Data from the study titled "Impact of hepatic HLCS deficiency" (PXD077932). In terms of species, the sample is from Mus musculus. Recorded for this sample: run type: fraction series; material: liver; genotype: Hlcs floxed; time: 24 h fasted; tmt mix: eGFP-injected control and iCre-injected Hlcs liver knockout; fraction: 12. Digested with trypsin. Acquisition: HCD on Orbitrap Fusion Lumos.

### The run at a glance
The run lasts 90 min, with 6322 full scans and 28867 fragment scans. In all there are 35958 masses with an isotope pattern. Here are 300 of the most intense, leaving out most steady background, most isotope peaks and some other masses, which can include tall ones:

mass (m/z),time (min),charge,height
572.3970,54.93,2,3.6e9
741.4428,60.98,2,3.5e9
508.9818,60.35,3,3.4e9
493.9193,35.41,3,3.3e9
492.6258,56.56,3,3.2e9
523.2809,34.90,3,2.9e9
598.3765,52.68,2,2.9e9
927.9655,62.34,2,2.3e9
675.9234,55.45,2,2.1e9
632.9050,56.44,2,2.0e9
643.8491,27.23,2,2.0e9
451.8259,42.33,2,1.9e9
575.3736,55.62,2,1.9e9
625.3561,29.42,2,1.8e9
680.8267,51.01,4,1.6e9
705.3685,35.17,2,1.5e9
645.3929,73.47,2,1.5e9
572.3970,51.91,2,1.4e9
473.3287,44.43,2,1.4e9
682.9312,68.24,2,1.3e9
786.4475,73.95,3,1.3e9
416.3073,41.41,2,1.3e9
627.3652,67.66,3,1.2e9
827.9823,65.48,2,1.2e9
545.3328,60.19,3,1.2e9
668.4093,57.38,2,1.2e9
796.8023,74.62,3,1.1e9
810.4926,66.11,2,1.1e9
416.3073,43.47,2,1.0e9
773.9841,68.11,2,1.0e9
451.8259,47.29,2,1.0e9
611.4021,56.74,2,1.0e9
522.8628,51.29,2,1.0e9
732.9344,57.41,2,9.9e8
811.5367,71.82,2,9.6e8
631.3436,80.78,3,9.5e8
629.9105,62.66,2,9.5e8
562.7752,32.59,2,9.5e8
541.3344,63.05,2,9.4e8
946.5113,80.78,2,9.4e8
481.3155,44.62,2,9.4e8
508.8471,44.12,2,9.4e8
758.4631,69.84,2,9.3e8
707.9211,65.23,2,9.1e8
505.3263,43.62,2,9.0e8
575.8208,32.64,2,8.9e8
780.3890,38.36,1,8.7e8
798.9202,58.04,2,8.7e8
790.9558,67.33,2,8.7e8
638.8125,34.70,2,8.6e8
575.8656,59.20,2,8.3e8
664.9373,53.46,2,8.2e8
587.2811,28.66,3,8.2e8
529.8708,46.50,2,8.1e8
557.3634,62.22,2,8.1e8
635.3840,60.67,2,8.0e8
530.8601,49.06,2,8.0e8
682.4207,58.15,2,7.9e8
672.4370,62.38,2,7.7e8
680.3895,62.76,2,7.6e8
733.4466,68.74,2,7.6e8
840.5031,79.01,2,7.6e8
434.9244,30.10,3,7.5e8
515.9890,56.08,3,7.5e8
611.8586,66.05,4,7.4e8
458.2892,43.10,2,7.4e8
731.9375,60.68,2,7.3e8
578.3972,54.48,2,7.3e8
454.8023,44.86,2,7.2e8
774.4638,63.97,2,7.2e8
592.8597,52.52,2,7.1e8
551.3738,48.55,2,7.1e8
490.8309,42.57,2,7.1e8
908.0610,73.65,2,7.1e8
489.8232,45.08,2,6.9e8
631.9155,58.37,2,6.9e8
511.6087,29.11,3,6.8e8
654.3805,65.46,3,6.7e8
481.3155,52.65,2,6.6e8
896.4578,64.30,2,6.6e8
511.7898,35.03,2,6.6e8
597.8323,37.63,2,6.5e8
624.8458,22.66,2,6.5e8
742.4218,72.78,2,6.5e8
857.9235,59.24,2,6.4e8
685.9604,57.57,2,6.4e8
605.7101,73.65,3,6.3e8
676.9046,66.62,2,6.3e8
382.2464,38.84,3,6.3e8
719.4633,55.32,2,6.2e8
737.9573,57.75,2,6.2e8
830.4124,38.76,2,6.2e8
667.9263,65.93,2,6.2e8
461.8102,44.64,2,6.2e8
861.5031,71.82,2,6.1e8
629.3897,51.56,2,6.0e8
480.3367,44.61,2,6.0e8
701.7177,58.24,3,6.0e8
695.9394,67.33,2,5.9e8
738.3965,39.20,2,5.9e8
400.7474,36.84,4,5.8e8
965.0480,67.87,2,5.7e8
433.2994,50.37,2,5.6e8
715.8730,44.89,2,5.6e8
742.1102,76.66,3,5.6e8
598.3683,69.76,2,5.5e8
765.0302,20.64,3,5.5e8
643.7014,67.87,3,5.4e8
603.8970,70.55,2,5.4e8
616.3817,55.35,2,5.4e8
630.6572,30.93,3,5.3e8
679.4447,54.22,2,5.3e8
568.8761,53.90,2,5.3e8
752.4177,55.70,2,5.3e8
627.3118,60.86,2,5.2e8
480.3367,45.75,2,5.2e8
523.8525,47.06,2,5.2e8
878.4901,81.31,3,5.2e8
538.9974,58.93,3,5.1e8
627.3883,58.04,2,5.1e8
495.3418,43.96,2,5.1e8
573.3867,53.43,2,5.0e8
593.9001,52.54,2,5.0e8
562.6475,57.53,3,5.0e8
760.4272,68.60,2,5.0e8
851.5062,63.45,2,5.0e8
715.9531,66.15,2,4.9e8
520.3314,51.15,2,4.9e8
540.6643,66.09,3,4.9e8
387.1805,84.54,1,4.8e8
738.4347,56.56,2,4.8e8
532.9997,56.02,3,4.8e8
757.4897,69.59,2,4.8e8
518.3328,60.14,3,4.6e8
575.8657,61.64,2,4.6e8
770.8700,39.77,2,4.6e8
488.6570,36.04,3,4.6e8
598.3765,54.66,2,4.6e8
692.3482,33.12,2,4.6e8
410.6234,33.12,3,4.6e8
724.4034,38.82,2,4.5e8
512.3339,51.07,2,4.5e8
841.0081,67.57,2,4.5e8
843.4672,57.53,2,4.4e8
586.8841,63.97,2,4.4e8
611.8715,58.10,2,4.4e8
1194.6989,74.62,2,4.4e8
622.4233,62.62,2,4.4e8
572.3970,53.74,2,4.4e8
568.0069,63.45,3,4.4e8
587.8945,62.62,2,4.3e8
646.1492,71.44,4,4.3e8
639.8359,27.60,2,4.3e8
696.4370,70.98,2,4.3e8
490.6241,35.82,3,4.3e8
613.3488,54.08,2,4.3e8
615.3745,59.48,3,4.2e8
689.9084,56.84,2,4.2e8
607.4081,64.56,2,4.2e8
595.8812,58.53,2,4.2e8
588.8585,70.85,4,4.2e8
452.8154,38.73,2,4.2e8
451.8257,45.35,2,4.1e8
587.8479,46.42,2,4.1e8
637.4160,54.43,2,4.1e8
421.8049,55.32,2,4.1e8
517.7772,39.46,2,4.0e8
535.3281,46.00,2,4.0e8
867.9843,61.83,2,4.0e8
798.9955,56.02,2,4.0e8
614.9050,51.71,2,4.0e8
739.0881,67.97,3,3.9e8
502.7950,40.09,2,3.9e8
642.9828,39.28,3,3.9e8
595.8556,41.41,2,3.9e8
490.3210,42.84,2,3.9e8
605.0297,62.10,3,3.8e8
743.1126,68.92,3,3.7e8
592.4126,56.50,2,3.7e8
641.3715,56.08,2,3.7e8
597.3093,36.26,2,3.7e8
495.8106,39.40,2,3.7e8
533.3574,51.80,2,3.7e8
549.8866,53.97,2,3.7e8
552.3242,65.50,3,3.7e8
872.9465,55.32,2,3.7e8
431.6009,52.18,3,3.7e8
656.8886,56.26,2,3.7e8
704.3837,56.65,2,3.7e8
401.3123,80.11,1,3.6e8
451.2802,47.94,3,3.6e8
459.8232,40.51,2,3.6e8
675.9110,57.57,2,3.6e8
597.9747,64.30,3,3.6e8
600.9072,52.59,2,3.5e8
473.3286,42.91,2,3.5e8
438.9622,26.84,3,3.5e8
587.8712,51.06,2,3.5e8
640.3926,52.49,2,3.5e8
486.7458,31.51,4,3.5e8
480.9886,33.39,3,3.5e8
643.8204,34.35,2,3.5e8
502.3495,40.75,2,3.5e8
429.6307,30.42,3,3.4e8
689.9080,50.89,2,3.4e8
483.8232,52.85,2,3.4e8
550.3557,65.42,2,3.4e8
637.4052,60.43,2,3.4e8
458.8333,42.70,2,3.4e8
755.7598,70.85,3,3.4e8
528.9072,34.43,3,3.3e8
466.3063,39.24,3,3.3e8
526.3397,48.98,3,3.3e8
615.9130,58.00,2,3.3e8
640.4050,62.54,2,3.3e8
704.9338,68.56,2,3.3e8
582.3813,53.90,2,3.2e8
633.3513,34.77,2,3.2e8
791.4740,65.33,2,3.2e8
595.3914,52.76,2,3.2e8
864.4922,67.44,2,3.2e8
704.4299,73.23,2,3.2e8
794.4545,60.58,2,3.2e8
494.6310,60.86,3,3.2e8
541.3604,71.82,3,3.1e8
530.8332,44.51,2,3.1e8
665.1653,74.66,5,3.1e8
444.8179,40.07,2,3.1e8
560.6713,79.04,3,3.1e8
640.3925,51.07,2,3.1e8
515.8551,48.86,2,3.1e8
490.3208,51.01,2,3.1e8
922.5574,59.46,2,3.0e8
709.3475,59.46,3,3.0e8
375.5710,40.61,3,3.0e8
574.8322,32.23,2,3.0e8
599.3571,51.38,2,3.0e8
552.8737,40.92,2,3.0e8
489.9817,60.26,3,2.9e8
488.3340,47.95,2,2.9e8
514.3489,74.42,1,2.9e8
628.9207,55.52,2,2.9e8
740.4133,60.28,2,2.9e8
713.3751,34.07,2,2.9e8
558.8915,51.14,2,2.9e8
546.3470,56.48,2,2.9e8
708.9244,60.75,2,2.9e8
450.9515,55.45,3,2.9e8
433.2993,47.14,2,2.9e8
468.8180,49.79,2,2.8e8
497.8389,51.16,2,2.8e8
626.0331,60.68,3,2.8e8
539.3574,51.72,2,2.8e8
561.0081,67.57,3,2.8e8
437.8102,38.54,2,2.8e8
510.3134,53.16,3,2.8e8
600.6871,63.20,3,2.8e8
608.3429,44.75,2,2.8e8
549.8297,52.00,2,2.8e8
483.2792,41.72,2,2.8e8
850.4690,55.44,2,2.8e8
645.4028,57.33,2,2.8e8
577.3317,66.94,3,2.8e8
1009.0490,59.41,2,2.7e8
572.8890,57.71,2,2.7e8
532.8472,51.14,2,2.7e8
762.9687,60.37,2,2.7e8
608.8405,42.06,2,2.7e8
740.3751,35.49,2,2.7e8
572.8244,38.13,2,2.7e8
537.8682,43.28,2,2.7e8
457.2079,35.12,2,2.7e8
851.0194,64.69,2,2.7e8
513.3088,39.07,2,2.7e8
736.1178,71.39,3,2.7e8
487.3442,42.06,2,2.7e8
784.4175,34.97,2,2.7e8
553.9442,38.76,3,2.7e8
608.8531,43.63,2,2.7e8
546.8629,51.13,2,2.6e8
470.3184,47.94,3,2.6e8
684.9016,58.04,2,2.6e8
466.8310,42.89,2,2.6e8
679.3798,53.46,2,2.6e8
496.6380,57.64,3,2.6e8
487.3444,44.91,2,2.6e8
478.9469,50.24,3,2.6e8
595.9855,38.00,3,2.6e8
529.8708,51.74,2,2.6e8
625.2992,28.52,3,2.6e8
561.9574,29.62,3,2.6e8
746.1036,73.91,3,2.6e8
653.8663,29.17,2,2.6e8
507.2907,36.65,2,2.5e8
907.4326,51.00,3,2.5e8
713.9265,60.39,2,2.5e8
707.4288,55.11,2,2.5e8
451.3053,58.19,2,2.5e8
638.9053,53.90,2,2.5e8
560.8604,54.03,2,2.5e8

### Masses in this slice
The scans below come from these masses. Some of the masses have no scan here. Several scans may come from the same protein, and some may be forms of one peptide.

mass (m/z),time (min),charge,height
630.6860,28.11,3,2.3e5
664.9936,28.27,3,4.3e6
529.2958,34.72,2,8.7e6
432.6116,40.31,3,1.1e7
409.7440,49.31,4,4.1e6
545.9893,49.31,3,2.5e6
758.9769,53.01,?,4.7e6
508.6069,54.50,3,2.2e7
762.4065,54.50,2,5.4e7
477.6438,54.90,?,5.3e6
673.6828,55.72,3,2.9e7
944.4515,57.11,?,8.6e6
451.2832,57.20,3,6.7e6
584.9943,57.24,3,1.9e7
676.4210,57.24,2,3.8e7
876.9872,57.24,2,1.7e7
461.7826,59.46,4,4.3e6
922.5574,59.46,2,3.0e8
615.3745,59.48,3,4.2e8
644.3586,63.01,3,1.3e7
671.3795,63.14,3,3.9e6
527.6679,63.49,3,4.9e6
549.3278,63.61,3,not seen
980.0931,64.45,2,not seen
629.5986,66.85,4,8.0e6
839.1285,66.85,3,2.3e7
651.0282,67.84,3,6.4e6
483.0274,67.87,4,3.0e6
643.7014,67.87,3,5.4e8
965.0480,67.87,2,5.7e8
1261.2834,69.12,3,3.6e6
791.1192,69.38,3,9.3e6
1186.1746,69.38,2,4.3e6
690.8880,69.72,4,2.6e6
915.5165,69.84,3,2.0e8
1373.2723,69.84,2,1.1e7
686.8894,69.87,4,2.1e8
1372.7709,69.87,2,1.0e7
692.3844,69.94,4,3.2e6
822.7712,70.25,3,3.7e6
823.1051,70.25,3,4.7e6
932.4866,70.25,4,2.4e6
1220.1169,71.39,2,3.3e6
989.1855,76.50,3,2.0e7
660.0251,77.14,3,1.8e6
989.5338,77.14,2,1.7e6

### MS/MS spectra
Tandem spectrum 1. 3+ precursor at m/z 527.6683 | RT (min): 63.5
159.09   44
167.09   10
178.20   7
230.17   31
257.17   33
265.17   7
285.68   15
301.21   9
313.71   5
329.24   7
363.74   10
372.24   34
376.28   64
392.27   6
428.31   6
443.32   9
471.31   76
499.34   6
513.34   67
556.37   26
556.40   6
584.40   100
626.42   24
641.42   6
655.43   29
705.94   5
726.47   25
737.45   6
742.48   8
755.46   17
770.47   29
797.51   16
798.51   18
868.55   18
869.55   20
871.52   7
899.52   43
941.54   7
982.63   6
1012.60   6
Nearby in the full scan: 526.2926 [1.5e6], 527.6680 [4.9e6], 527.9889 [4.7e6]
Best match: (+229.16)-VVAGVATALGHK(+229.16) (near certain)
Protein: a variant or close relative of Beta-globin (Hbb-bs, A8DUK4)
Peak assignments: intact tag (230.17); y2 2+ (257.17); y3 2+ (285.68); b1 (329.24); y1 (376.28); b2 (428.31); b3 (499.34); y2 (513.34); b4 (556.37); b5 (655.43); b6 (726.47); y5-NH3 (737.45)

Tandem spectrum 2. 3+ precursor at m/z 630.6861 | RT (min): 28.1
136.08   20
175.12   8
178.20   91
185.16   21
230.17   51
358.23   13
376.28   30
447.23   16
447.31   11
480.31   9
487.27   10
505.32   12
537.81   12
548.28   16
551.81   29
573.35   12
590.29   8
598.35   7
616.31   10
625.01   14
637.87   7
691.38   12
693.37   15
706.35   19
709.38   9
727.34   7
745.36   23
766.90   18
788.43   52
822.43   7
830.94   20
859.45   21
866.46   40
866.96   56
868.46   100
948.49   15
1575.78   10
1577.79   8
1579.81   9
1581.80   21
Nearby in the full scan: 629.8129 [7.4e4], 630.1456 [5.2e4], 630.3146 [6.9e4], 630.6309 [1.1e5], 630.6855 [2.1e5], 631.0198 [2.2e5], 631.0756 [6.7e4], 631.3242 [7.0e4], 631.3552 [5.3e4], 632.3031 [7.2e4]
Best match: (+229.16)-QEEEK(+229.16)PGEEK(+229.16) (near certain)
Protein: Pre-mRNA-processing factor 17 (Cdc40, Q9DC48)
Peak assignments: intact tag (230.17); b1 (358.23); y1 (376.28); b2 (487.27); y2 (505.32); b5 2+ (551.81); y6 2+ (573.35); b3 (616.31); precursor-NH3 3+ (625.01); y7 2+ (637.87); y4 (691.38); b8 2+ (693.37); b4-H2O (727.34); b4 (745.36); y5 (788.43)

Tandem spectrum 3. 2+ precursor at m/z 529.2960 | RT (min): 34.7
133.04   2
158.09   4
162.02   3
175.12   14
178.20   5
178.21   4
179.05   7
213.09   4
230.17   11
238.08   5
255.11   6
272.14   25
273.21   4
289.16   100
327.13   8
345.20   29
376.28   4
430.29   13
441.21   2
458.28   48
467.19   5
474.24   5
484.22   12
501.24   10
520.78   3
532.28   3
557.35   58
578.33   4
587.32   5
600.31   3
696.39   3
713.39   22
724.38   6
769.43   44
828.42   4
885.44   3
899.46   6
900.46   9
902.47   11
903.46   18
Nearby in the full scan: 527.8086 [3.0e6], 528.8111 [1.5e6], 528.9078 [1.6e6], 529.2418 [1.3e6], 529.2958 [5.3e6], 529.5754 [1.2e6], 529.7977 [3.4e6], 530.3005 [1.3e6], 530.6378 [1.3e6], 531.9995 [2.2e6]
Best match: (+229.16)-DLVPDNR (near certain)
Protein: RNA transcription, translation and transport factor protein (RTRAF, Q9CQE8)
Peak assignments: y1-NH3 (158.09); y1 (175.12); int(PD) (213.09); intact tag (230.17); y2-NH3 (272.14); y2 (289.16); int(PDN) (327.13); b1 (345.20); a2 (430.29); b2 (458.28); y4-NH3 (484.22); y4 (501.24); precursor-NH3 2+ (520.78); b3 (557.35); y5 (600.31); y6 (713.39); b5 (769.43)

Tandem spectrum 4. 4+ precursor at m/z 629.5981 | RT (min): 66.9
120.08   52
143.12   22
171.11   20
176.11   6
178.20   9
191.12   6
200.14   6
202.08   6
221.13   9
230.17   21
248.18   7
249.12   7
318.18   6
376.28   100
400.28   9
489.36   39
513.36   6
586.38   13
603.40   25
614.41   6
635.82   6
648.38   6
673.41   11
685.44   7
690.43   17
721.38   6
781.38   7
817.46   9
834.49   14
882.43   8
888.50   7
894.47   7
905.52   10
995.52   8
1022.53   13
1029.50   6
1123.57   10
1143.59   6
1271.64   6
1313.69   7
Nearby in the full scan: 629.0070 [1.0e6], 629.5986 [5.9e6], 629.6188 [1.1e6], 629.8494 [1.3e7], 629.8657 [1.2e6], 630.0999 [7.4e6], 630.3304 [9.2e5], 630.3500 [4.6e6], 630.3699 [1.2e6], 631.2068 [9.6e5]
Best match: VAFTGSTEVGHLIQVAAGSSNLK(+229.16) (very likely)
Protein: Aldehyde dehydrogenase, mitochondrial (Aldh2, P47738)
Peak assignments: imm F (120.08); a2 (143.12); b2 (171.11); int(SN) (202.08); int(FT-CO) (221.13); intact tag (230.17); int(FT) (249.12); b3 (318.18); y1 (376.28); y2 (489.36); y3-NH3 (586.38); y3 (603.40); y4-NH3 (673.41); y4 (690.43); y6-NH3 (817.46); y6 (834.49); y7-NH3 (888.50); y7 (905.52)

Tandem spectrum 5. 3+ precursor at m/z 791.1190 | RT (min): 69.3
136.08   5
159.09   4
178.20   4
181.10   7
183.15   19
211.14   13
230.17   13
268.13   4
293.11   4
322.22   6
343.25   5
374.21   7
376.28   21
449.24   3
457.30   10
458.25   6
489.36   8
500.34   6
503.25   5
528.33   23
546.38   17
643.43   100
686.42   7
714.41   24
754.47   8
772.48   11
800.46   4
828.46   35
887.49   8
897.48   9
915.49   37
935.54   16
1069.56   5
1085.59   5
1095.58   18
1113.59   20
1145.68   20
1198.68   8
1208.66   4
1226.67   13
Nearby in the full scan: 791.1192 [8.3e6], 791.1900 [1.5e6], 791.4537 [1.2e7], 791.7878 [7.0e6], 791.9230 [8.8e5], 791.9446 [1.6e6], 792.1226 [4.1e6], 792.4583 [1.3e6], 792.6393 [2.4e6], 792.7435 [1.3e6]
Best match: (+229.16)-INAWNSPTLPIYEPGLK(+229.16) (near certain)
Protein: UDP-glucose 6-dehydrogenase (Ugdh, O70475)
Peak assignments: imm Y (136.08); imm W (159.09); int(LP-CO) (183.15); int(LP) (211.14); intact tag (230.17); int(YE) (293.11); y4 2+ (322.22); b1 (343.25); int(PIY) (374.21); y1 (376.28); b2 (457.30); y2 (489.36); a3 (500.34); int(PIYE) (503.25); b3 (528.33); y3 (546.38); y4 (643.43); a4 (686.42); b4 (714.41); y5-H2O (754.47); y5 (772.48); a5 (800.46); b5 (828.46); a6 (887.49); b6-H2O (897.48); b6 (915.49); y6 (935.54); a8 (1085.59); b8-H2O (1095.58); b8 (1113.59); y8 (1145.68); a9 (1198.68); b9-H2O (1208.66); b9 (1226.67)

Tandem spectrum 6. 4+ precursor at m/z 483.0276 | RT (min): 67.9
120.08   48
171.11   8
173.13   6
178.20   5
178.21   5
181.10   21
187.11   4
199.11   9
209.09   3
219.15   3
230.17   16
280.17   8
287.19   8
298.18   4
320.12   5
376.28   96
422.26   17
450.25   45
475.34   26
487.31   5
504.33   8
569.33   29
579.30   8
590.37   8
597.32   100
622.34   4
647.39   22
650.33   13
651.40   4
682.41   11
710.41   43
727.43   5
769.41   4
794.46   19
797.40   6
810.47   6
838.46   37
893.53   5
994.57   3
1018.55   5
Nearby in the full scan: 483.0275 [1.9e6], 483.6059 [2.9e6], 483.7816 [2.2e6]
Best match: (+229.16)-GYFIQPTVFGDVK(+229.16) (near certain)
Protein: Aldehyde dehydrogenase, mitochondrial (Aldh2, P47738)
Peak assignments: imm F (120.08); int(PT-CO) (171.11); int(PT-H2O) (181.10); int(PT) (199.11); intact tag (230.17); int(PTV-H2O) (280.17); b1 (287.19); int(PTV) (298.18); int(FGD) (320.12); y1 (376.28); a2 (422.26); b2 (450.25); y2 (475.34); a3 (569.33); y3 (590.37); b3 (597.32); y4 (647.39); a4 (682.41); b4 (710.41); y5 (794.46); a5 (810.47); b5 (838.46); y6 (893.53); y7 (994.57); b7-H2O (1018.55)

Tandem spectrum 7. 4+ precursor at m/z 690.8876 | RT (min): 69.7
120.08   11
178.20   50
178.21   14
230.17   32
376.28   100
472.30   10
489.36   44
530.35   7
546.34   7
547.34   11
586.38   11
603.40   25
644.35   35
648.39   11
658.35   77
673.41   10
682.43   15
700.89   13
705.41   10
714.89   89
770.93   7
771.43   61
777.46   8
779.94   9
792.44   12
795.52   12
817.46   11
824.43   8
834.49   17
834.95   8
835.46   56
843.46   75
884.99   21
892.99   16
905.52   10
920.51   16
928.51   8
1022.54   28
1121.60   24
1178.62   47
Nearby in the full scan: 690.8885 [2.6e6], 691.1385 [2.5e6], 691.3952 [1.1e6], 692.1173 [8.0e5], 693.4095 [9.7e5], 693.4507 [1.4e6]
Best match: unassigned

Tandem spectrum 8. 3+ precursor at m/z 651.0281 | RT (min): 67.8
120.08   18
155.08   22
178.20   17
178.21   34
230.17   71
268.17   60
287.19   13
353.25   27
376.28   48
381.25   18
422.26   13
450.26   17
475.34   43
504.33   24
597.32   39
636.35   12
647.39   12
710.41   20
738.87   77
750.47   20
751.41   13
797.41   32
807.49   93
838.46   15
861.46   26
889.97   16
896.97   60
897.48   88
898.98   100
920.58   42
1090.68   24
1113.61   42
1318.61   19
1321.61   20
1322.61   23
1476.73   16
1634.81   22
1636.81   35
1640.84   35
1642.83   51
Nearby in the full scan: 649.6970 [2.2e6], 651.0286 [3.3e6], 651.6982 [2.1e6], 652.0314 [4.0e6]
Against scan 6, this peptide measures about 21.98 Da heavier. The peaks in common include that scan's b1, b2, b3, b4, b5, y1 and y2.
Best match: (+229.16)-GYFIQPTVFGDVK(+229.16) plus a sodium ion in place of a proton (+21.982 Da), site not determined (very likely)
Protein: Aldehyde dehydrogenase, mitochondrial (Aldh2, P47738)
Peak assignments: imm F (120.08); intact tag (230.17); b1 (287.19); y1 (376.28); a2 (422.26); b2 (450.26); y2 (475.34); b3 (597.32); b4 (710.41); y11 2+ (751.41); b5 (838.46); y8 (1113.61); b11 (1476.73)

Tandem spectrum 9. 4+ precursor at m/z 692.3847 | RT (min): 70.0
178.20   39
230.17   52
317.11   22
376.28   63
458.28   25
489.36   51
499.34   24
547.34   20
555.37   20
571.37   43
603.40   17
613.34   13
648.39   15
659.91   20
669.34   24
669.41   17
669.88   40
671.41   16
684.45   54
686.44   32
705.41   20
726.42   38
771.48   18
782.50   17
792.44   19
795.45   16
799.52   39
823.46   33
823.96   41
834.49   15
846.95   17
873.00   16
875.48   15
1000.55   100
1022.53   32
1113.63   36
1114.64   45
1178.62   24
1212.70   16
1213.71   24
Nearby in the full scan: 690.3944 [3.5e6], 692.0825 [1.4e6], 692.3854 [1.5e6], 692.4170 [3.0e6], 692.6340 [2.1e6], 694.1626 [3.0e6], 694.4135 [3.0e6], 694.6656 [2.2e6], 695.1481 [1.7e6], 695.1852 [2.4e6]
Best match: no confident match

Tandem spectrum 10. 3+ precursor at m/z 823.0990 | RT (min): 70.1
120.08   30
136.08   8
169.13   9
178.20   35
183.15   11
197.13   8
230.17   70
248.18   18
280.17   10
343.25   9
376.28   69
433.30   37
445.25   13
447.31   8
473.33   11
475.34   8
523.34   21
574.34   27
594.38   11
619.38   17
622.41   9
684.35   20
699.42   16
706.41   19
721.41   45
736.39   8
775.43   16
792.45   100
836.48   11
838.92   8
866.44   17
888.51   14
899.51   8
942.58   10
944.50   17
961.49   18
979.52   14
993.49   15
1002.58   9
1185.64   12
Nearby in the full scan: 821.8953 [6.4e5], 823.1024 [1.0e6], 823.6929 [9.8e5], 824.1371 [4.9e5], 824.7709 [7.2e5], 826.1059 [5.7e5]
Best match: (+229.16)-GQPGDIFHQ(+0.98)TWANYFVK(+229.16) (toss-up) or (+229.16)-GQPGDIFHQTWAN(+0.98)YFVK(+229.16) (long shot)
Protein: Lysosomal acid glucosylceramidase (Gba1, P17439), if the peptide is right
Peak assignments for the first candidate: imm F (120.08); imm Y (136.08); intact tag (230.17); y1 (376.28); y2 (475.34); y3 (622.41); b5 (684.35); y5 (899.51); b7 (944.50)

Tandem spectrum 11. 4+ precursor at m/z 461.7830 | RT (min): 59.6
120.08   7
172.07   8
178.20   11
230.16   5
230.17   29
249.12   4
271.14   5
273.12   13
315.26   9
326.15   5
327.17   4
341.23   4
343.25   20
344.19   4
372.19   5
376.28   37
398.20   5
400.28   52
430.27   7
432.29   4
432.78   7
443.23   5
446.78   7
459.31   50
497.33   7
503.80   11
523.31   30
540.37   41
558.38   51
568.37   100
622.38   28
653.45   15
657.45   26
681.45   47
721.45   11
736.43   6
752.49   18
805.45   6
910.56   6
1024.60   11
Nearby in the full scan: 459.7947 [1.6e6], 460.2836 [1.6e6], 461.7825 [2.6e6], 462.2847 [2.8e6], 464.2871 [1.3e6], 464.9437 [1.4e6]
Best match: (+229.16)-LGPALATGNVVVM(+15.99)K(+229.16) (near certain)
Protein: Aldehyde dehydrogenase, mitochondrial (Aldh2, P47738)
Peak assignments: int(GN) (172.07); intact tag (230.17); int(GNV) (271.14); int(TGN) (273.12); a1 (315.26); b1 (343.25); int(TGNV) (372.19); y1 (376.28); b2 (400.28); y2-CH4SO (459.31); b3 (497.33); y2 (523.31); a4 (540.37); y3-CH4SO (558.38); b4 (568.37); y3 (622.38); a5 (653.45); y4-CH4SO (657.45); b5 (681.45); y4 (721.45); b6 (752.49); b8 (910.56); b9 (1024.60)

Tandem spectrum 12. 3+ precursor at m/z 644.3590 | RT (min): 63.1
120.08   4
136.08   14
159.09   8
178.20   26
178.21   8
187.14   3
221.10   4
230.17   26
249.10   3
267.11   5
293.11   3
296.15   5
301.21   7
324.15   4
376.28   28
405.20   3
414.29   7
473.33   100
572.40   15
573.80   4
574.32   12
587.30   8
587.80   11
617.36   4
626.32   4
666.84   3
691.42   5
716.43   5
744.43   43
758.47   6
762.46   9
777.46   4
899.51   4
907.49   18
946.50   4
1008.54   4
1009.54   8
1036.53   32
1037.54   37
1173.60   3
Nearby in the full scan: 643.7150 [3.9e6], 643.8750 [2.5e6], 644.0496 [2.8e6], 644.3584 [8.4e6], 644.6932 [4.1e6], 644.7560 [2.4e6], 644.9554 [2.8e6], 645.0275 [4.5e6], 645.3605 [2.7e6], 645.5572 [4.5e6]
Best match: (+229.16)-ALC(+57.02)AVYEHWVPK(+229.16) (near certain)
Protein: UDP-glucose 6-dehydrogenase (Ugdh, O70475)
Peak assignments: imm Y (136.08); imm W (159.09); intact tag (230.17); int(EH-H2O) (249.10); int(EH) (267.11); int(YE) (293.11); int(HW-CO) (296.15); b1 (301.21); int(HW) (324.15); y1 (376.28); b2 (414.29); y2 (473.33); y3 (572.40); b3 (574.32); b8 2+ (587.30); b8 2+ 13C (587.80); a5 (716.43); b5 (744.43); y4 (758.47); b6 (907.49); a7 (1008.54); b7 (1036.53); b7 13C (1037.54); b8 (1173.60)

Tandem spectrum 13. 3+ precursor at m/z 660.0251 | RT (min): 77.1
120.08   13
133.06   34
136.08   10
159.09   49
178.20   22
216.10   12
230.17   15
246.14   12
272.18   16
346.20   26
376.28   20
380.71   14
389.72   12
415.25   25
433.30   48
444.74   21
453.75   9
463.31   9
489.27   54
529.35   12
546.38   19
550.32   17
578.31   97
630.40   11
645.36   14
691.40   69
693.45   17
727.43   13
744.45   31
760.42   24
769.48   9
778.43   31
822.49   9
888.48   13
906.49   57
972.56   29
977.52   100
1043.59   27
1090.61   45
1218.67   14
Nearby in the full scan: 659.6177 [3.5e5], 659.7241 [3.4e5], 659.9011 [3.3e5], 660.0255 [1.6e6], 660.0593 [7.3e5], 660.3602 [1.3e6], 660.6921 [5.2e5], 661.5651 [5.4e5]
Best match: (+229.16)-ANYLSQALQAGTVWIN (near certain)
Protein: Aldehyde dehydrogenase, mitochondrial (Aldh2, P47738)
Peak assignments: y1 (133.06); imm Y (136.08); imm W (159.09); int(SQ) (216.10); intact tag (230.17); y2 (246.14); b2 (415.25); a3 (550.32); b3 (578.31); b4 (691.40); b5-H2O (760.42); b5 (778.43); b6-H2O (888.48); b6 (906.49); b7 (977.52); b8 (1090.61); b9 (1218.67)

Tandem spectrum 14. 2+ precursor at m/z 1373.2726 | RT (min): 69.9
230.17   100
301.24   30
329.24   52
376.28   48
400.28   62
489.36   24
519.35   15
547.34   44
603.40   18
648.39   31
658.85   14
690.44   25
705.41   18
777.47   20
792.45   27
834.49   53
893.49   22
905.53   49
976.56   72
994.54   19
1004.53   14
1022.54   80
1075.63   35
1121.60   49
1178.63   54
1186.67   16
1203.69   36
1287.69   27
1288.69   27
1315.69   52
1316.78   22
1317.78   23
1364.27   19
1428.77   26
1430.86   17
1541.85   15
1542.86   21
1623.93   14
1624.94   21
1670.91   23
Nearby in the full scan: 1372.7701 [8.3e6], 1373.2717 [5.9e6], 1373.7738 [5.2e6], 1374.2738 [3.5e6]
Best match: (+229.16)-VAFTGSTEVGHLIQVAAGSSNLK(+229.16) selected as M+1 (near certain)
Protein: Aldehyde dehydrogenase, mitochondrial (Aldh2, P47738)
Peak assignments: intact tag (230.17); a1 (301.24); b1 (329.24); y1 (376.28); b2 (400.28); y2 (489.36); a3 (519.35); b3 (547.34); y3 (603.40); b4 (648.39); y4 (690.44); b5 (705.41); y5 (777.47); b6 (792.45); y6 (834.49); b7 (893.49); y7 (905.53); y8 (976.56); a8 (994.54); b8-H2O (1004.53); b8 (1022.54); y9 (1075.63); b9 (1121.60); b10 (1178.63); y10-NH3 (1186.67); y10 (1203.69); a11 (1287.69); a11 13C (1288.69); b11 (1315.69); y11 (1316.78); y11 13C (1317.78); precursor-NH3 2+ (1364.27); b12 (1428.77); b13 (1541.85); b13 13C (1542.86); y14 (1623.93); y14 13C (1624.94)

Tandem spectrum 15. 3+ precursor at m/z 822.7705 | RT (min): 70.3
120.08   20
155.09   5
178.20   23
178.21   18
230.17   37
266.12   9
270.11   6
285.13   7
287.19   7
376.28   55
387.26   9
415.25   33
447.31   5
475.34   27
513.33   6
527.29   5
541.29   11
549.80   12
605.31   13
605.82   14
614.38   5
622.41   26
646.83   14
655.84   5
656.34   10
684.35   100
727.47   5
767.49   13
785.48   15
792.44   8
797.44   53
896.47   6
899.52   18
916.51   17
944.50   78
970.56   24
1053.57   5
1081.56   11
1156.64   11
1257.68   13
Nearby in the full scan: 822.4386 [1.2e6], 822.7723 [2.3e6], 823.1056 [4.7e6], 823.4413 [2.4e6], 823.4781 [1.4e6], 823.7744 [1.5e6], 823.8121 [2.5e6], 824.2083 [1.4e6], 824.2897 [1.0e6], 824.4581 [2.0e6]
Best match: (+229.16)-GQPGDIFHQTWANYFVK(+229.16) (near certain)
Protein: Lysosomal acid glucosylceramidase (Gba1, P17439)
Peak assignments: imm F (120.08); intact tag (230.17); int(HQ) (266.12); int(PGD) (270.11); int(FH) (285.13); b1 (287.19); y1 (376.28); a2 (387.26); b2 (415.25); y2 (475.34); b8 2+ (541.29); b9 2+ (605.31); b9 2+ 13C (605.82); y3 (622.41); b10-H2O 2+ (646.83); b10 2+ (655.84); b5 (684.35); y4 (785.48); b6 (797.44); y5 (899.52); a7 (916.51); b7 (944.50); y6 (970.56); a8 (1053.57); b8 (1081.56); y7 (1156.64); y8 (1257.68)

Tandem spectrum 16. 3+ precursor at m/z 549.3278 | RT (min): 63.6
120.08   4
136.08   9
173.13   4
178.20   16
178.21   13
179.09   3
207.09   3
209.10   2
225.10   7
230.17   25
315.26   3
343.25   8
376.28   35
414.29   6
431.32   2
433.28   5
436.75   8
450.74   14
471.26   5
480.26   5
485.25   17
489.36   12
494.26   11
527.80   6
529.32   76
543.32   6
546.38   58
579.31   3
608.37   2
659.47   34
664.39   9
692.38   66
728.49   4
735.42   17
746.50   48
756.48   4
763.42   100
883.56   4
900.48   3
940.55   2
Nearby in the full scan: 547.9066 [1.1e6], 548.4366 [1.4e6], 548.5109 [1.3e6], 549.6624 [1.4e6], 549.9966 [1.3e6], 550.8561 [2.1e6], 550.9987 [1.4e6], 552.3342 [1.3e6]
Best match: (+229.16)-LADYAHSLGLK(+229.16) (near certain)
Protein: Alpha-N-acetylgalactosaminidase (Naga, Q9QWR8)
Peak assignments: imm Y (136.08); int(HS-H2O) (207.09); int(AH) (209.10); int(HS) (225.10); intact tag (230.17); a1 (315.26); b1 (343.25); y1 (376.28); b2 (414.29); y6-H2O 2+ (433.28); b6 2+ (450.74); b7-H2O 2+ (485.25); y2 (489.36); b7 2+ (494.26); b3 (529.32); precursor-H2O 3+ (543.32); y3 (546.38); b9 2+ (579.31); y4 (659.47); a4 (664.39); b4 (692.38); y5-H2O (728.49); a5 (735.42); y5 (746.50); b5 (763.42); y6 (883.56); b6 (900.48)

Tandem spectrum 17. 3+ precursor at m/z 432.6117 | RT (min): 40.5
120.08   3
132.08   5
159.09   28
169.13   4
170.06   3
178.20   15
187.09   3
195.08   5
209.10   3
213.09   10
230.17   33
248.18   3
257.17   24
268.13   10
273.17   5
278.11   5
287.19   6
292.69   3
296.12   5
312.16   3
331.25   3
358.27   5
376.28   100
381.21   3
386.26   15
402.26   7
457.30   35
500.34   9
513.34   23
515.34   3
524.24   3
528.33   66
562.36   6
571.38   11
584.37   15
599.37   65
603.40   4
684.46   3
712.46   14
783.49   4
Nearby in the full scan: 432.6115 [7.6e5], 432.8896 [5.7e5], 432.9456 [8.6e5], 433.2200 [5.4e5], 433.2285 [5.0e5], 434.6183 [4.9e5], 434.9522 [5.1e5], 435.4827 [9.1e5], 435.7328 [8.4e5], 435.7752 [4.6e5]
Best match: (+229.16)-GVAAALAHK(+229.16) (near certain)
Protein: Beta-globin (Hbb-bs, A8DUK4)
Peak assignments: int(AH) (209.10); intact tag (230.17); y2 2+ (257.17); b1 (287.19); y3 2+ (292.69); a2 (358.27); y1 (376.28); b2 (386.26); b3 (457.30); a4 (500.34); y2 (513.34); b4 (528.33); a5 (571.38); y3 (584.37); b5 (599.37); a6 (684.46); b6 (712.46); b7 (783.49)

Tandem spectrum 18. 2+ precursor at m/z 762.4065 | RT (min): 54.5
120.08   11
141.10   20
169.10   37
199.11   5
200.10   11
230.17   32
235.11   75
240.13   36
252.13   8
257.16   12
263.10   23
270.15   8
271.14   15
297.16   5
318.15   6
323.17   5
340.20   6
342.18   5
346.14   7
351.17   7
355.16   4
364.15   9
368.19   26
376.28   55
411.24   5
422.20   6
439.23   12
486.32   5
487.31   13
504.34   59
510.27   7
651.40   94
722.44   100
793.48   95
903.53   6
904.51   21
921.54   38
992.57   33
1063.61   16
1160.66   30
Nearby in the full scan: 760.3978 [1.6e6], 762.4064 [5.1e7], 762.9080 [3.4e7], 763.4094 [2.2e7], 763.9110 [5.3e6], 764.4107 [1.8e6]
Best match: DFTPAAQAAFQK(+229.16) (near certain)
Protein: Beta-globin (Hbb-bs, A8DUK4) (or a close relative)
Peak assignments: imm F (120.08); int(PA-CO) (141.10); int(PA) (169.10); int(TP) (199.11); int(AQ) (200.10); intact tag (230.17); a2 (235.11); int(PAA) (240.13); int(TPA-H2O) (252.13); b2 (263.10); int(TPA) (270.15); int(AAQ) (271.14); int(AAQA) (342.18); b3-H2O (346.14); b3 (364.15); int(PAAQ) (368.19); y1 (376.28); int(PAAQA) (439.23); y2-H2O (486.32); y2-NH3 (487.31); y2 (504.34); int(PAAQAA) (510.27); y3 (651.40); y4 (722.44); y5 (793.48); y6-NH3 (904.51); y6 (921.54); y7 (992.57); y8 (1063.61); y9 (1160.66)

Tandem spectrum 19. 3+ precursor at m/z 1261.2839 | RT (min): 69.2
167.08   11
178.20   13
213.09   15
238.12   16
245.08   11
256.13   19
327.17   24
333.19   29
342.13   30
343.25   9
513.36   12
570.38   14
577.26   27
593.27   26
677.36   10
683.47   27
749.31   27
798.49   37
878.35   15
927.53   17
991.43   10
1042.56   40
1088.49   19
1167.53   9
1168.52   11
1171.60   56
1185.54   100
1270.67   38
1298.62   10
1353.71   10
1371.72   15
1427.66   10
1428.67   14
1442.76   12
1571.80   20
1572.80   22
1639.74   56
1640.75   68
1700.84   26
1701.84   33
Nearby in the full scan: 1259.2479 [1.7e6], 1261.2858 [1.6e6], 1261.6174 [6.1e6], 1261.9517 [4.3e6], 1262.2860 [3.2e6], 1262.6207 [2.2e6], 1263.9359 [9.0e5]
Best match: no peptide assigned

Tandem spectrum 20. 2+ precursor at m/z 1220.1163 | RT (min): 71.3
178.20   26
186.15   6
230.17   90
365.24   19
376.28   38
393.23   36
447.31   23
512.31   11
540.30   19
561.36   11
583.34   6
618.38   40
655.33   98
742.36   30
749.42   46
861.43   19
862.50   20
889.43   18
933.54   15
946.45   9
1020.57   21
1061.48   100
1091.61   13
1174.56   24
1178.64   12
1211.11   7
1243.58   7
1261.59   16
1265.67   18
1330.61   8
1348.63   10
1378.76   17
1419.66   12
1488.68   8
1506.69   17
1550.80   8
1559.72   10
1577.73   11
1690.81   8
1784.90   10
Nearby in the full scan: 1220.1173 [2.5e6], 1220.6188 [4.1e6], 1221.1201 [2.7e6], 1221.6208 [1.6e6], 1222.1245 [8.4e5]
Best match: (+229.16)-YFDSFGDLSSASAIMGNAK(+229.16) (near certain)
Protein: Beta-globin (Hbb-bs, A8DUK4)
Peak assignments: intact tag (230.17); a1 (365.24); y1 (376.28); b1 (393.23); y2 (447.31); a2 (512.31); b2 (540.30); y3 (561.36); y4 (618.38); b3 (655.33); b4 (742.36); y5 (749.42); a5 (861.43); y6 (862.50); b5 (889.43); y7 (933.54); b6 (946.45); y8 (1020.57); b7 (1061.48); y9 (1091.61); b8 (1174.56); y10 (1178.64); precursor-H2O 2+ (1211.11); b9-H2O (1243.58); b9 (1261.59); y11 (1265.67); b10-H2O (1330.61); b10 (1348.63); y12 (1378.76); b11 (1419.66); b12-H2O (1488.68); b12 (1506.69); y14 (1550.80); b13-H2O (1559.72); b13 (1577.73); b14 (1690.81); y16 (1784.90)

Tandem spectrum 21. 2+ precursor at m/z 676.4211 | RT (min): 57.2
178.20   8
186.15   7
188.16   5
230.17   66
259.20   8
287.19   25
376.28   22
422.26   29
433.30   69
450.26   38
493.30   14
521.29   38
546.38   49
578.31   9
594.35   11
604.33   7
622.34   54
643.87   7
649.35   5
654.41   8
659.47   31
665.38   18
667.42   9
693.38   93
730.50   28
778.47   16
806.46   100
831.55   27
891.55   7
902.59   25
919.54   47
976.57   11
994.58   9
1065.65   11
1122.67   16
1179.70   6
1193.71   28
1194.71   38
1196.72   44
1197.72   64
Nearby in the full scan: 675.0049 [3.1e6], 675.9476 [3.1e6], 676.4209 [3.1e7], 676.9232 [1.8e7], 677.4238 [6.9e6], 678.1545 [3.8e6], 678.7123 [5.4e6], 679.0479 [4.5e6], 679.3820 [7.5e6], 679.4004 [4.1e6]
Best match: (+229.16)-GYATALIGK(+229.16) (near certain)
Protein: Steryl-sulfatase (Sts, P50427)
Peak assignments: intact tag (230.17); a1 (259.20); b1 (287.19); y1 (376.28); a2 (422.26); y2 (433.30); b2 (450.26); a3 (493.30); b3 (521.29); y3 (546.38); a4 (594.35); b4-H2O (604.33); b4 (622.34); y4 (659.47); a5 (665.38); precursor-H2O 2+ (667.42); b5 (693.38); y5 (730.50); a6 (778.47); b6 (806.46); y6 (831.55); a7 (891.55); y7 (902.59); b7 (919.54); b8 (976.57); y8 (1065.65)

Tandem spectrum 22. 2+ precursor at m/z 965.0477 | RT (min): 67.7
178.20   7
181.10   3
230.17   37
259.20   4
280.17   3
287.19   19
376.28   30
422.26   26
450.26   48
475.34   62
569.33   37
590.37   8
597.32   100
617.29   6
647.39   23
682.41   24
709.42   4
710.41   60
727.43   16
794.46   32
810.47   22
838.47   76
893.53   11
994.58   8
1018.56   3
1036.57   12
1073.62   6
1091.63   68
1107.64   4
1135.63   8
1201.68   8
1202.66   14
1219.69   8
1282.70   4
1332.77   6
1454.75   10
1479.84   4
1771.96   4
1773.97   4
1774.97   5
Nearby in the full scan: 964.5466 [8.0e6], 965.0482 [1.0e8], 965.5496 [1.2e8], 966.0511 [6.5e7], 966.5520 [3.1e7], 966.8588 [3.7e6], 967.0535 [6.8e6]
Same neutral mass as scan 6, in a different charge state and at about the same time. Recurring here: that scan's b5, y1, y2, y3, y4, y5, y6 and y7.
Best match: (+229.16)-GYFIQPTVFGDVK(+229.16) (near certain)
Protein: Aldehyde dehydrogenase, mitochondrial (Aldh2, P47738)
Peak assignments: intact tag (230.17); a1 (259.20); b1 (287.19); y1 (376.28); a2 (422.26); b2 (450.26); y2 (475.34); a3 (569.33); y3 (590.37); b3 (597.32); int(PTVFGD) (617.29); y4 (647.39); a4 (682.41); b4 (710.41); y5 (794.46); a5 (810.47); b5 (838.47); y6 (893.53); y7 (994.58); b7-H2O (1018.56); b7 (1036.57); y8-H2O (1073.62); y8 (1091.63); a8 (1107.64); b8 (1135.63); y9-H2O (1201.68); y9-NH3 (1202.66); y9 (1219.69); b9 (1282.70); y10 (1332.77); b11 (1454.75); y11 (1479.84)

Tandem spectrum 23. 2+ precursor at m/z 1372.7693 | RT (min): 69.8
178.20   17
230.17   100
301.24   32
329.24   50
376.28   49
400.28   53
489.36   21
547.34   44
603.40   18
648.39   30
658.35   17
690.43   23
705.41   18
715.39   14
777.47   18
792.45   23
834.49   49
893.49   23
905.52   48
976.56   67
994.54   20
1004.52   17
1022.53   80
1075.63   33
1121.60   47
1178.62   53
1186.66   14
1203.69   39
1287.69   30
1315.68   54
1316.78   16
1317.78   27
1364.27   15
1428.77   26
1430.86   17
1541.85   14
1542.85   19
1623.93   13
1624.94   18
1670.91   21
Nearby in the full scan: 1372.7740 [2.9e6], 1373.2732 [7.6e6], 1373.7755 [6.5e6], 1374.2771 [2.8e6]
Against scan 4, this peptide measures about 229.16 Da heavier. The peaks in common include that scan's y1, y2, y3, y4, y6 and y7. Moved by the same mass: that scan's b2 to 400.28, b3 to 547.34.
Best match: (+229.16)-VAFTGSTEVGHLIQVAAGSSNLK(+229.16) (near certain)
Protein: Aldehyde dehydrogenase, mitochondrial (Aldh2, P47738)
Peak assignments: intact tag (230.17); a1 (301.24); b1 (329.24); y1 (376.28); b2 (400.28); y2 (489.36); b3 (547.34); y3 (603.40); b4 (648.39); b11 2+ (658.35); y4 (690.43); b5 (705.41); y5 (777.47); b6 (792.45); y6 (834.49); b7 (893.49); y7 (905.52); y8 (976.56); a8 (994.54); b8-H2O (1004.52); b8 (1022.53); y9 (1075.63); b9 (1121.60); b10 (1178.62); y10-NH3 (1186.66); y10 (1203.69); a11 (1287.69); b11 (1315.68); y11 (1316.78); precursor-NH3 2+ (1364.27); b12 (1428.77); b13 (1541.85); b13 13C (1542.85); y14 (1623.93); y14 13C (1624.94)

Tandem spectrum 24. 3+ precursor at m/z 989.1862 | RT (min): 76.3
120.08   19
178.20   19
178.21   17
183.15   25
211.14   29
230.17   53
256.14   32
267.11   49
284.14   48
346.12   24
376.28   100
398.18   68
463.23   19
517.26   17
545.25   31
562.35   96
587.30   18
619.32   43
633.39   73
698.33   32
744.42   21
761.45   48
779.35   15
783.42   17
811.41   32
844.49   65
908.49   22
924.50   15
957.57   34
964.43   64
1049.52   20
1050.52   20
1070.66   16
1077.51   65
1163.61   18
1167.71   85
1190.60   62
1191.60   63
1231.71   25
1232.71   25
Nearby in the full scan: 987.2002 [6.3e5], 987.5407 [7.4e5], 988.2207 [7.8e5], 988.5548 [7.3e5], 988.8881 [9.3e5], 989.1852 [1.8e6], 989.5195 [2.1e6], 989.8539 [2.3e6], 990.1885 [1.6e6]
Best match: HEPVGVC(+57.02)GQIIPWNFPLLM(+15.99)QAWK(+229.16) (near certain)
Protein: Aldehyde dehydrogenase, mitochondrial (Aldh2, P47738)
Peak assignments: imm F (120.08); int(IP-CO) (183.15); int(IP) (211.14); intact tag (230.17); int(PW-CO) (256.14); b2 (267.11); int(PW) (284.14); int(C(+57.02)GQ) (346.12); y1 (376.28); int(PWN) (398.18); b4 (463.23); int(PWNF) (545.25); y2 (562.35); b6 (619.32); y3 (633.39); y4-NH3 (744.42); y4 (761.45); b7 (779.35); y5-CH4SO (844.49); y5 (908.49); y6-CH4SO (957.57); b9 (964.43); a10 (1049.52); a10 13C (1050.52); y7-CH4SO (1070.66); b10 (1077.51); y8-CH4SO (1167.71); b11 (1190.60); b11 13C (1191.60); y8 (1231.71); y8 13C (1232.71)

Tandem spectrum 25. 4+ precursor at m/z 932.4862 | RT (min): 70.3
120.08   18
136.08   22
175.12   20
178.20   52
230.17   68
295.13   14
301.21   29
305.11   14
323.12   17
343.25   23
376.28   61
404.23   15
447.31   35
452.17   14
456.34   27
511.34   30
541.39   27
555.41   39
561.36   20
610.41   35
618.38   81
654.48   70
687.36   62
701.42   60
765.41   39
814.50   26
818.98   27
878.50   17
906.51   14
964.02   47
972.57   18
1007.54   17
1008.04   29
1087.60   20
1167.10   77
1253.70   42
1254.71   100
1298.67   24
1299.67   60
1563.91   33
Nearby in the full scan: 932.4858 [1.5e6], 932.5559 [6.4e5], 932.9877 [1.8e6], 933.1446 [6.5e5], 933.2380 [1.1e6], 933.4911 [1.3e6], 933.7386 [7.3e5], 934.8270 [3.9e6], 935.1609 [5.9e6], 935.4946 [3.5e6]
Best match: (+229.16)-LLVVYPW(+15.99)TQRYFDSFGDLSSASAIM(+15.99)GNAK(+229.16) (long shot) or (+229.16)-LLVVYP(+15.99)WTQRYFDSFGDLSSASAIM(+15.99)GNAK(+229.16) (long shot)
Positional isomers that this scan does not fully resolve.
Protein: Beta-globin (Hbb-bs, A8DUK4), if the peptide is right
Peak assignments for the first candidate: imm F (120.08); imm Y (136.08); intact tag (230.17); b1 (343.25); y1 (376.28); y2 (447.31); b2 (456.34); b3 (555.41); y3 (561.36); y4 (618.38); b4 (654.48); y5-CH4SO (701.42); y5 (765.41); y6-CH4SO (814.50); y6 (878.50); b12 2+ (906.51); b13 2+ (964.02); y8-CH4SO (972.57); b14 2+ (1007.54); b14 2+ 13C (1008.04); b17 2+ (1167.10)

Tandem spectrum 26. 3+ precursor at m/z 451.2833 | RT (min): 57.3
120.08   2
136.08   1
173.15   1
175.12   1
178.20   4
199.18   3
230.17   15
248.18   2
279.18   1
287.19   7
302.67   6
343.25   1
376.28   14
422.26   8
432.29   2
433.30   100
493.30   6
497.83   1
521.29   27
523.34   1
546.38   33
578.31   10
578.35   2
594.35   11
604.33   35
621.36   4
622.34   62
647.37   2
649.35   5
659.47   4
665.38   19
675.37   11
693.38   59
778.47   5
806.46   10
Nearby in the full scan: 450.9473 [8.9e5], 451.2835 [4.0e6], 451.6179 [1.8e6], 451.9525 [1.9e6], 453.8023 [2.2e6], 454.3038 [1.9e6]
Same neutral mass as scan 21, at another charge and at about the same time. Recurring here: scan 21's b3, b4, b5, b6, y1, y2, y3 and y4.
Best match: (+229.16)-GYATALIGK(+229.16) (near certain)
Protein: Steryl-sulfatase (Sts, P50427)
Peak assignments: imm Y (136.08); intact tag (230.17); b1 (287.19); y1 (376.28); a2 (422.26); y2 (433.30); a3 (493.30); b3 (521.29); y3 (546.38); a4 (594.35); b4-H2O (604.33); b4 (622.34); y4 (659.47); a5 (665.38); b5-H2O (675.37); b5 (693.38); a6 (778.47); b6 (806.46)

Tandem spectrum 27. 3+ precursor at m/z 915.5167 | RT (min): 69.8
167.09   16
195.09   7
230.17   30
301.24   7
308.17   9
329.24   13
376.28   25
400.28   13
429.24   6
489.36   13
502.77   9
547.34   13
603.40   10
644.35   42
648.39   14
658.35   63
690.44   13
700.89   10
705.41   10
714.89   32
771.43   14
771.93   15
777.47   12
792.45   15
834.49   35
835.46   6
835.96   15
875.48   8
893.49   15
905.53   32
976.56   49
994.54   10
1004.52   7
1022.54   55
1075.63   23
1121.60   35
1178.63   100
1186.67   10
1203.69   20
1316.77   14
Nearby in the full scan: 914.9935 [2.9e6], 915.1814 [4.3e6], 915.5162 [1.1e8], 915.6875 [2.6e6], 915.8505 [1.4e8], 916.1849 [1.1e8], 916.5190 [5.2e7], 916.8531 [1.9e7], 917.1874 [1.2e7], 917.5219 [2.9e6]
The same neutral mass as scan 23, in a different charge state and at about the same time. The peaks in common include scan 23's y4, y5, y6, y7, y8, y9, y10 and y11.
Best match: (+229.16)-VAFTGSTEVGHLIQVAAGSSNLK(+229.16) (near certain)
Protein: Aldehyde dehydrogenase, mitochondrial (Aldh2, P47738)
Peak assignments: int(GH-CO) (167.09); int(GH) (195.09); intact tag (230.17); a1 (301.24); int(GHL) (308.17); b1 (329.24); y1 (376.28); b2 (400.28); y2 (489.36); b3 (547.34); y3 (603.40); b4 (648.39); b11 2+ (658.35); y4 (690.44); b5 (705.41); b12 2+ (714.89); b13 2+ (771.43); b13 2+ 13C (771.93); y5 (777.47); b6 (792.45); y6 (834.49); b14 2+ (835.46); b7-H2O (875.48); b7 (893.49); y7 (905.53); y8 (976.56); a8 (994.54); b8-H2O (1004.52); b8 (1022.54); y9 (1075.63); b9 (1121.60); b10 (1178.63); y10-NH3 (1186.67); y10 (1203.69); y11 (1316.77)

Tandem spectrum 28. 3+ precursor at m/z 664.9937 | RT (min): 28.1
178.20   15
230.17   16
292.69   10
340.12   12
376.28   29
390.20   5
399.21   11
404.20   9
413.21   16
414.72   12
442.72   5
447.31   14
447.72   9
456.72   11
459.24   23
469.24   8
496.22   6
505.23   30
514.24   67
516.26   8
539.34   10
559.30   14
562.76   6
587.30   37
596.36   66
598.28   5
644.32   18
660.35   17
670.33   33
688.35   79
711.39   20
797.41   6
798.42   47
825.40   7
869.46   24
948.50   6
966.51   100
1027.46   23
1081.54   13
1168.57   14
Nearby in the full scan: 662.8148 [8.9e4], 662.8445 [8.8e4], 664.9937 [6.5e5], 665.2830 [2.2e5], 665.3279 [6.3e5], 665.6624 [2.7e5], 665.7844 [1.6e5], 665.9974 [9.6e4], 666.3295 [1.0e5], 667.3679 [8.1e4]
Best match: (+229.16)-GGDGATHSDPASDGYK(+229.16) (near certain)
Protein: Ensconsin (Map7, O88735)
Peak assignments: intact tag (230.17); int(HSD) (340.12); y1 (376.28); b7-H2O 2+ (404.20); b7 2+ (413.21); b8-H2O 2+ (447.72); b8 2+ (456.72); b3 (459.24); b9-H2O 2+ (505.23); b9 2+ (514.24); b4 (516.26); y2 (539.34); a5 (559.30); b10 2+ (562.76); b5 (587.30); y3 (596.36); b11 2+ (598.28); a6 (660.35); b6-H2O (670.33); b6 (688.35); y4 (711.39); a7 (797.41); y5 (798.42); b7 (825.40); y6 (869.46); y7-H2O (948.50); y7 (966.51); b9 (1027.46); y8 (1081.54); y9 (1168.57)

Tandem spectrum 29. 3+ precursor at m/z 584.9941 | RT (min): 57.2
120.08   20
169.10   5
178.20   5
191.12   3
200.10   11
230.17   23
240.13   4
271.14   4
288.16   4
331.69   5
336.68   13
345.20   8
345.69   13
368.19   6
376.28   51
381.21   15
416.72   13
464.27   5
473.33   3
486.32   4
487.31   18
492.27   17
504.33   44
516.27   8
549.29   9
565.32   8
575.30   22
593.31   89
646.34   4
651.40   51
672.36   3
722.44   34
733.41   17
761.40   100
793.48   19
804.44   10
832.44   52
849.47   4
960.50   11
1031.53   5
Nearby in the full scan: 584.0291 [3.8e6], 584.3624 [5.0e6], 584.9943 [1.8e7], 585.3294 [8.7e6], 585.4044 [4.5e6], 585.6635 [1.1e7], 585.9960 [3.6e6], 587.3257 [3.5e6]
Relative to scan 18, the neutral mass is about 229.16 Da heavier. The peaks in common include scan 18's y1, y2, y3, y4 and y5. Moved by the same mass: that scan's b2 to 492.27, b3 to 593.31.
Best match: (+229.16)-DFTPAAQAAFQK(+229.16) (near certain)
Protein: Beta-globin (Hbb-bs, A8DUK4) (or a close relative)
Peak assignments: imm F (120.08); int(PA) (169.10); int(AQ) (200.10); intact tag (230.17); int(PAA) (240.13); int(AAQ) (271.14); b1 (345.20); int(PAAQ) (368.19); y1 (376.28); a2 (464.27); y2-H2O (486.32); y2-NH3 (487.31); b2 (492.27); y2 (504.33); a3 (565.32); b3-H2O (575.30); b3 (593.31); y3 (651.40); b4-H2O (672.36); y4 (722.44); a5 (733.41); b5 (761.40); y5 (793.48); a6 (804.44); b6 (832.44); b7 (960.50); b8 (1031.53)

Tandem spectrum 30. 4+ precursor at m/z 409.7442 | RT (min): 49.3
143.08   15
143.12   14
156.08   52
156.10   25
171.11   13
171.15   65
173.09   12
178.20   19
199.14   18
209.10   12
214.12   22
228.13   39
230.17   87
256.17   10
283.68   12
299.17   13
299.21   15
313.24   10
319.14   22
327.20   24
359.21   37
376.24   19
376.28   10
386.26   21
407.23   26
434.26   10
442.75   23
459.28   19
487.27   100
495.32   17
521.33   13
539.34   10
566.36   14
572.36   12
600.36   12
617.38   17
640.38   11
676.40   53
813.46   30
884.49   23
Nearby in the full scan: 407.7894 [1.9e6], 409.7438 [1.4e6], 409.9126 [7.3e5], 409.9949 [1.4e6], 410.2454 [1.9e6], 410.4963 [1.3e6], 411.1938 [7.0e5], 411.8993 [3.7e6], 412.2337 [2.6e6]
Best match: VVAGVAAALAHK(+229.16)YH (near certain)
Protein: Beta-globin (Hbb-bs, A8DUK4)
Peak assignments: y1 (156.08); a2 (171.15); b2 (199.14); int(AAA) (214.12); int(VAG) (228.13); intact tag (230.17); int(AAL) (256.17); int(AGVA) (299.17); a4 (299.21); y2 (319.14); b4 (327.20); y4 2+ (407.23); y5 2+ (442.75); int(AHK(+229.16)) (566.36); y3 (676.40); y4 (813.46); y5 (884.49)

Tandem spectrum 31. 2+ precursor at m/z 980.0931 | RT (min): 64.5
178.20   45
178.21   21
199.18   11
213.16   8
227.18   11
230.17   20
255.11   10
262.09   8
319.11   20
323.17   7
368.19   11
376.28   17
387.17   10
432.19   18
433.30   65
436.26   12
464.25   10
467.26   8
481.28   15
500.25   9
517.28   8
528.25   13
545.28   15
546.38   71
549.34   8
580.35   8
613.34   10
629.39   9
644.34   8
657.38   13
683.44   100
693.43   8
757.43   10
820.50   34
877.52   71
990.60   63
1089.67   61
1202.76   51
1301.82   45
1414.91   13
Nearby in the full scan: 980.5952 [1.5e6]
Best match: LLGNM(+15.99)IVIVLGHHLGK(+229.16) (near certain)
Protein: Beta-globin (Hbb-bs, A8DUK4)
Peak assignments: a2 (199.18); int(IV) (213.16); b2 (227.18); intact tag (230.17); int(NM(+15.99)) (262.09); int(GNM(+15.99)) (319.11); y1 (376.28); int(LGNM(+15.99)) (432.19); y2 (433.30); b5-CH4SO (481.28); a5 (517.28); b5-NH3 (528.25); b5 (545.28); y3 (546.38); y4 (683.44); b7-CH4SO (693.43); b7 (757.43); y5 (820.50); y6 (877.52); y7 (990.60); y8 (1089.67); y9 (1202.76); y10 (1301.82); y11 (1414.91)

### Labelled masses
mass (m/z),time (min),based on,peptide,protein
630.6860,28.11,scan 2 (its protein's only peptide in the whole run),(+229.16)-QEEEK(+229.16)PGEEK(+229.16),Cdc40 (rests on one peptide)
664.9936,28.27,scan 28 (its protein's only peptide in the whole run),(+229.16)-GGDGATHSDPASDGYK(+229.16),Map7 (rests on one peptide)
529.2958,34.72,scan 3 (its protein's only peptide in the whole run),(+229.16)-DLVPDNR,RTRAF (rests on one peptide)
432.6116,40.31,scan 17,(+229.16)-GVAAALAHK(+229.16),Hbb-bs
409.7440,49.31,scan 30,VVAGVAAALAHK(+229.16)YH,Hbb-bs
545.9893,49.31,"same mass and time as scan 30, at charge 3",VVAGVAAALAHK(+229.16)YH,Hbb-bs
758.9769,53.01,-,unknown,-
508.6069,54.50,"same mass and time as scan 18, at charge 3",DFTPAAQAAFQK(+229.16),Hbb-bs (or a close relative)
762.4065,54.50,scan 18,DFTPAAQAAFQK(+229.16),Hbb-bs (or a close relative)
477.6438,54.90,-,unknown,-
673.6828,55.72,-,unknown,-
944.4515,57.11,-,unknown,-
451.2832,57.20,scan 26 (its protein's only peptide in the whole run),(+229.16)-GYATALIGK(+229.16),Sts (rests on one peptide)
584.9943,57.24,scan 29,(+229.16)-DFTPAAQAAFQK(+229.16),Hbb-bs (or a close relative)
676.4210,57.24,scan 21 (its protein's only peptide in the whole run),(+229.16)-GYATALIGK(+229.16),Sts (rests on one peptide)
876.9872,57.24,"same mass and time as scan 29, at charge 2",(+229.16)-DFTPAAQAAFQK(+229.16),Hbb-bs (or a close relative)
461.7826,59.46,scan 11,(+229.16)-LGPALATGNVVVM(+15.99)K(+229.16),Aldh2
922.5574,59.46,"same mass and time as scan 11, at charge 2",(+229.16)-LGPALATGNVVVM(+15.99)K(+229.16),Aldh2
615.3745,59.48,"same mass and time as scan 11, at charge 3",(+229.16)-LGPALATGNVVVM(+15.99)K(+229.16),Aldh2
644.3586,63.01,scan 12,(+229.16)-ALC(+57.02)AVYEHWVPK(+229.16),Ugdh
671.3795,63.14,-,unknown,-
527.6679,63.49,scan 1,(+229.16)-VVAGVATALGHK(+229.16),a variant or close relative of Hbb-bs
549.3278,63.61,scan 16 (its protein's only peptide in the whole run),(+229.16)-LADYAHSLGLK(+229.16),Naga (rests on one peptide)
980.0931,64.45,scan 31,LLGNM(+15.99)IVIVLGHHLGK(+229.16),Hbb-bs
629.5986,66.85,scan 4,VAFTGSTEVGHLIQVAAGSSNLK(+229.16),Aldh2
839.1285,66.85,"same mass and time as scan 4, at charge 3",VAFTGSTEVGHLIQVAAGSSNLK(+229.16),Aldh2
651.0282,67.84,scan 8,(+229.16)-GYFIQPTVFGDVK(+229.16) + a sodium ion in place of a proton (+21.982 Da) (site open),Aldh2
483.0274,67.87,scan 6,(+229.16)-GYFIQPTVFGDVK(+229.16),Aldh2
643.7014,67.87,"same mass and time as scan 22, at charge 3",(+229.16)-GYFIQPTVFGDVK(+229.16),Aldh2
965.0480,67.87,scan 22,(+229.16)-GYFIQPTVFGDVK(+229.16),Aldh2
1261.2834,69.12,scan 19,unknown,-
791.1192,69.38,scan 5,(+229.16)-INAWNSPTLPIYEPGLK(+229.16),Ugdh
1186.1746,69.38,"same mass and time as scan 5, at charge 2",(+229.16)-INAWNSPTLPIYEPGLK(+229.16),Ugdh
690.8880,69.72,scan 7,unknown,-
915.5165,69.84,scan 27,(+229.16)-VAFTGSTEVGHLIQVAAGSSNLK(+229.16),Aldh2
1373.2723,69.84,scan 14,(+229.16)-VAFTGSTEVGHLIQVAAGSSNLK(+229.16) selected as M+1,Aldh2
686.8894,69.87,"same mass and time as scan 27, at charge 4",(+229.16)-VAFTGSTEVGHLIQVAAGSSNLK(+229.16),Aldh2
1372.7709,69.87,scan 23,(+229.16)-VAFTGSTEVGHLIQVAAGSSNLK(+229.16),Aldh2
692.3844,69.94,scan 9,unknown,-
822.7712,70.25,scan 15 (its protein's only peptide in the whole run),(+229.16)-GQPGDIFHQTWANYFVK(+229.16),Gba1 (rests on one peptide)
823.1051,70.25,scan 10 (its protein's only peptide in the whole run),(+229.16)-GQPGDIFHQ(+0.98)TWANYFVK(+229.16) (uncertain),"Gba1, if the peptide is right (rests on one peptide)"
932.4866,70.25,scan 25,(+229.16)-LLVVYPW(+15.99)TQRYFDSFGDLSSASAIM(+15.99)GNAK(+229.16) (only a guess),"Hbb-bs, if the peptide is right"
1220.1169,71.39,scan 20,(+229.16)-YFDSFGDLSSASAIMGNAK(+229.16),Hbb-bs
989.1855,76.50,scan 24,HEPVGVC(+57.02)GQIIPWNFPLLM(+15.99)QAWK(+229.16),Aldh2
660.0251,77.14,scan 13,(+229.16)-ANYLSQALQAGTVWIN,Aldh2
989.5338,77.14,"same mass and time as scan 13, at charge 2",(+229.16)-ANYLSQALQAGTVWIN,Aldh2

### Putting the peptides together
- Scans 1, 17, 18, 20, 29, 30 and 31: 6 peptides of Beta-globin (Hbb-bs, A8DUK4) or of its close relatives. Scan 25 may belong here too.
- Scans 4, 6, 8, 11, 13, 14, 22, 23, 24 and 27: 5 peptides of Aldehyde dehydrogenase, mitochondrial (Aldh2, P47738). These scans cover residues 175-211, 260-282, 397-409 and 458-473 of its 519 residues.
- Scans 5 and 12: 2 peptides of UDP-glucose 6-dehydrogenase (Ugdh, O70475). These scans cover residues 42-58 and 194-205 of its 493 residues.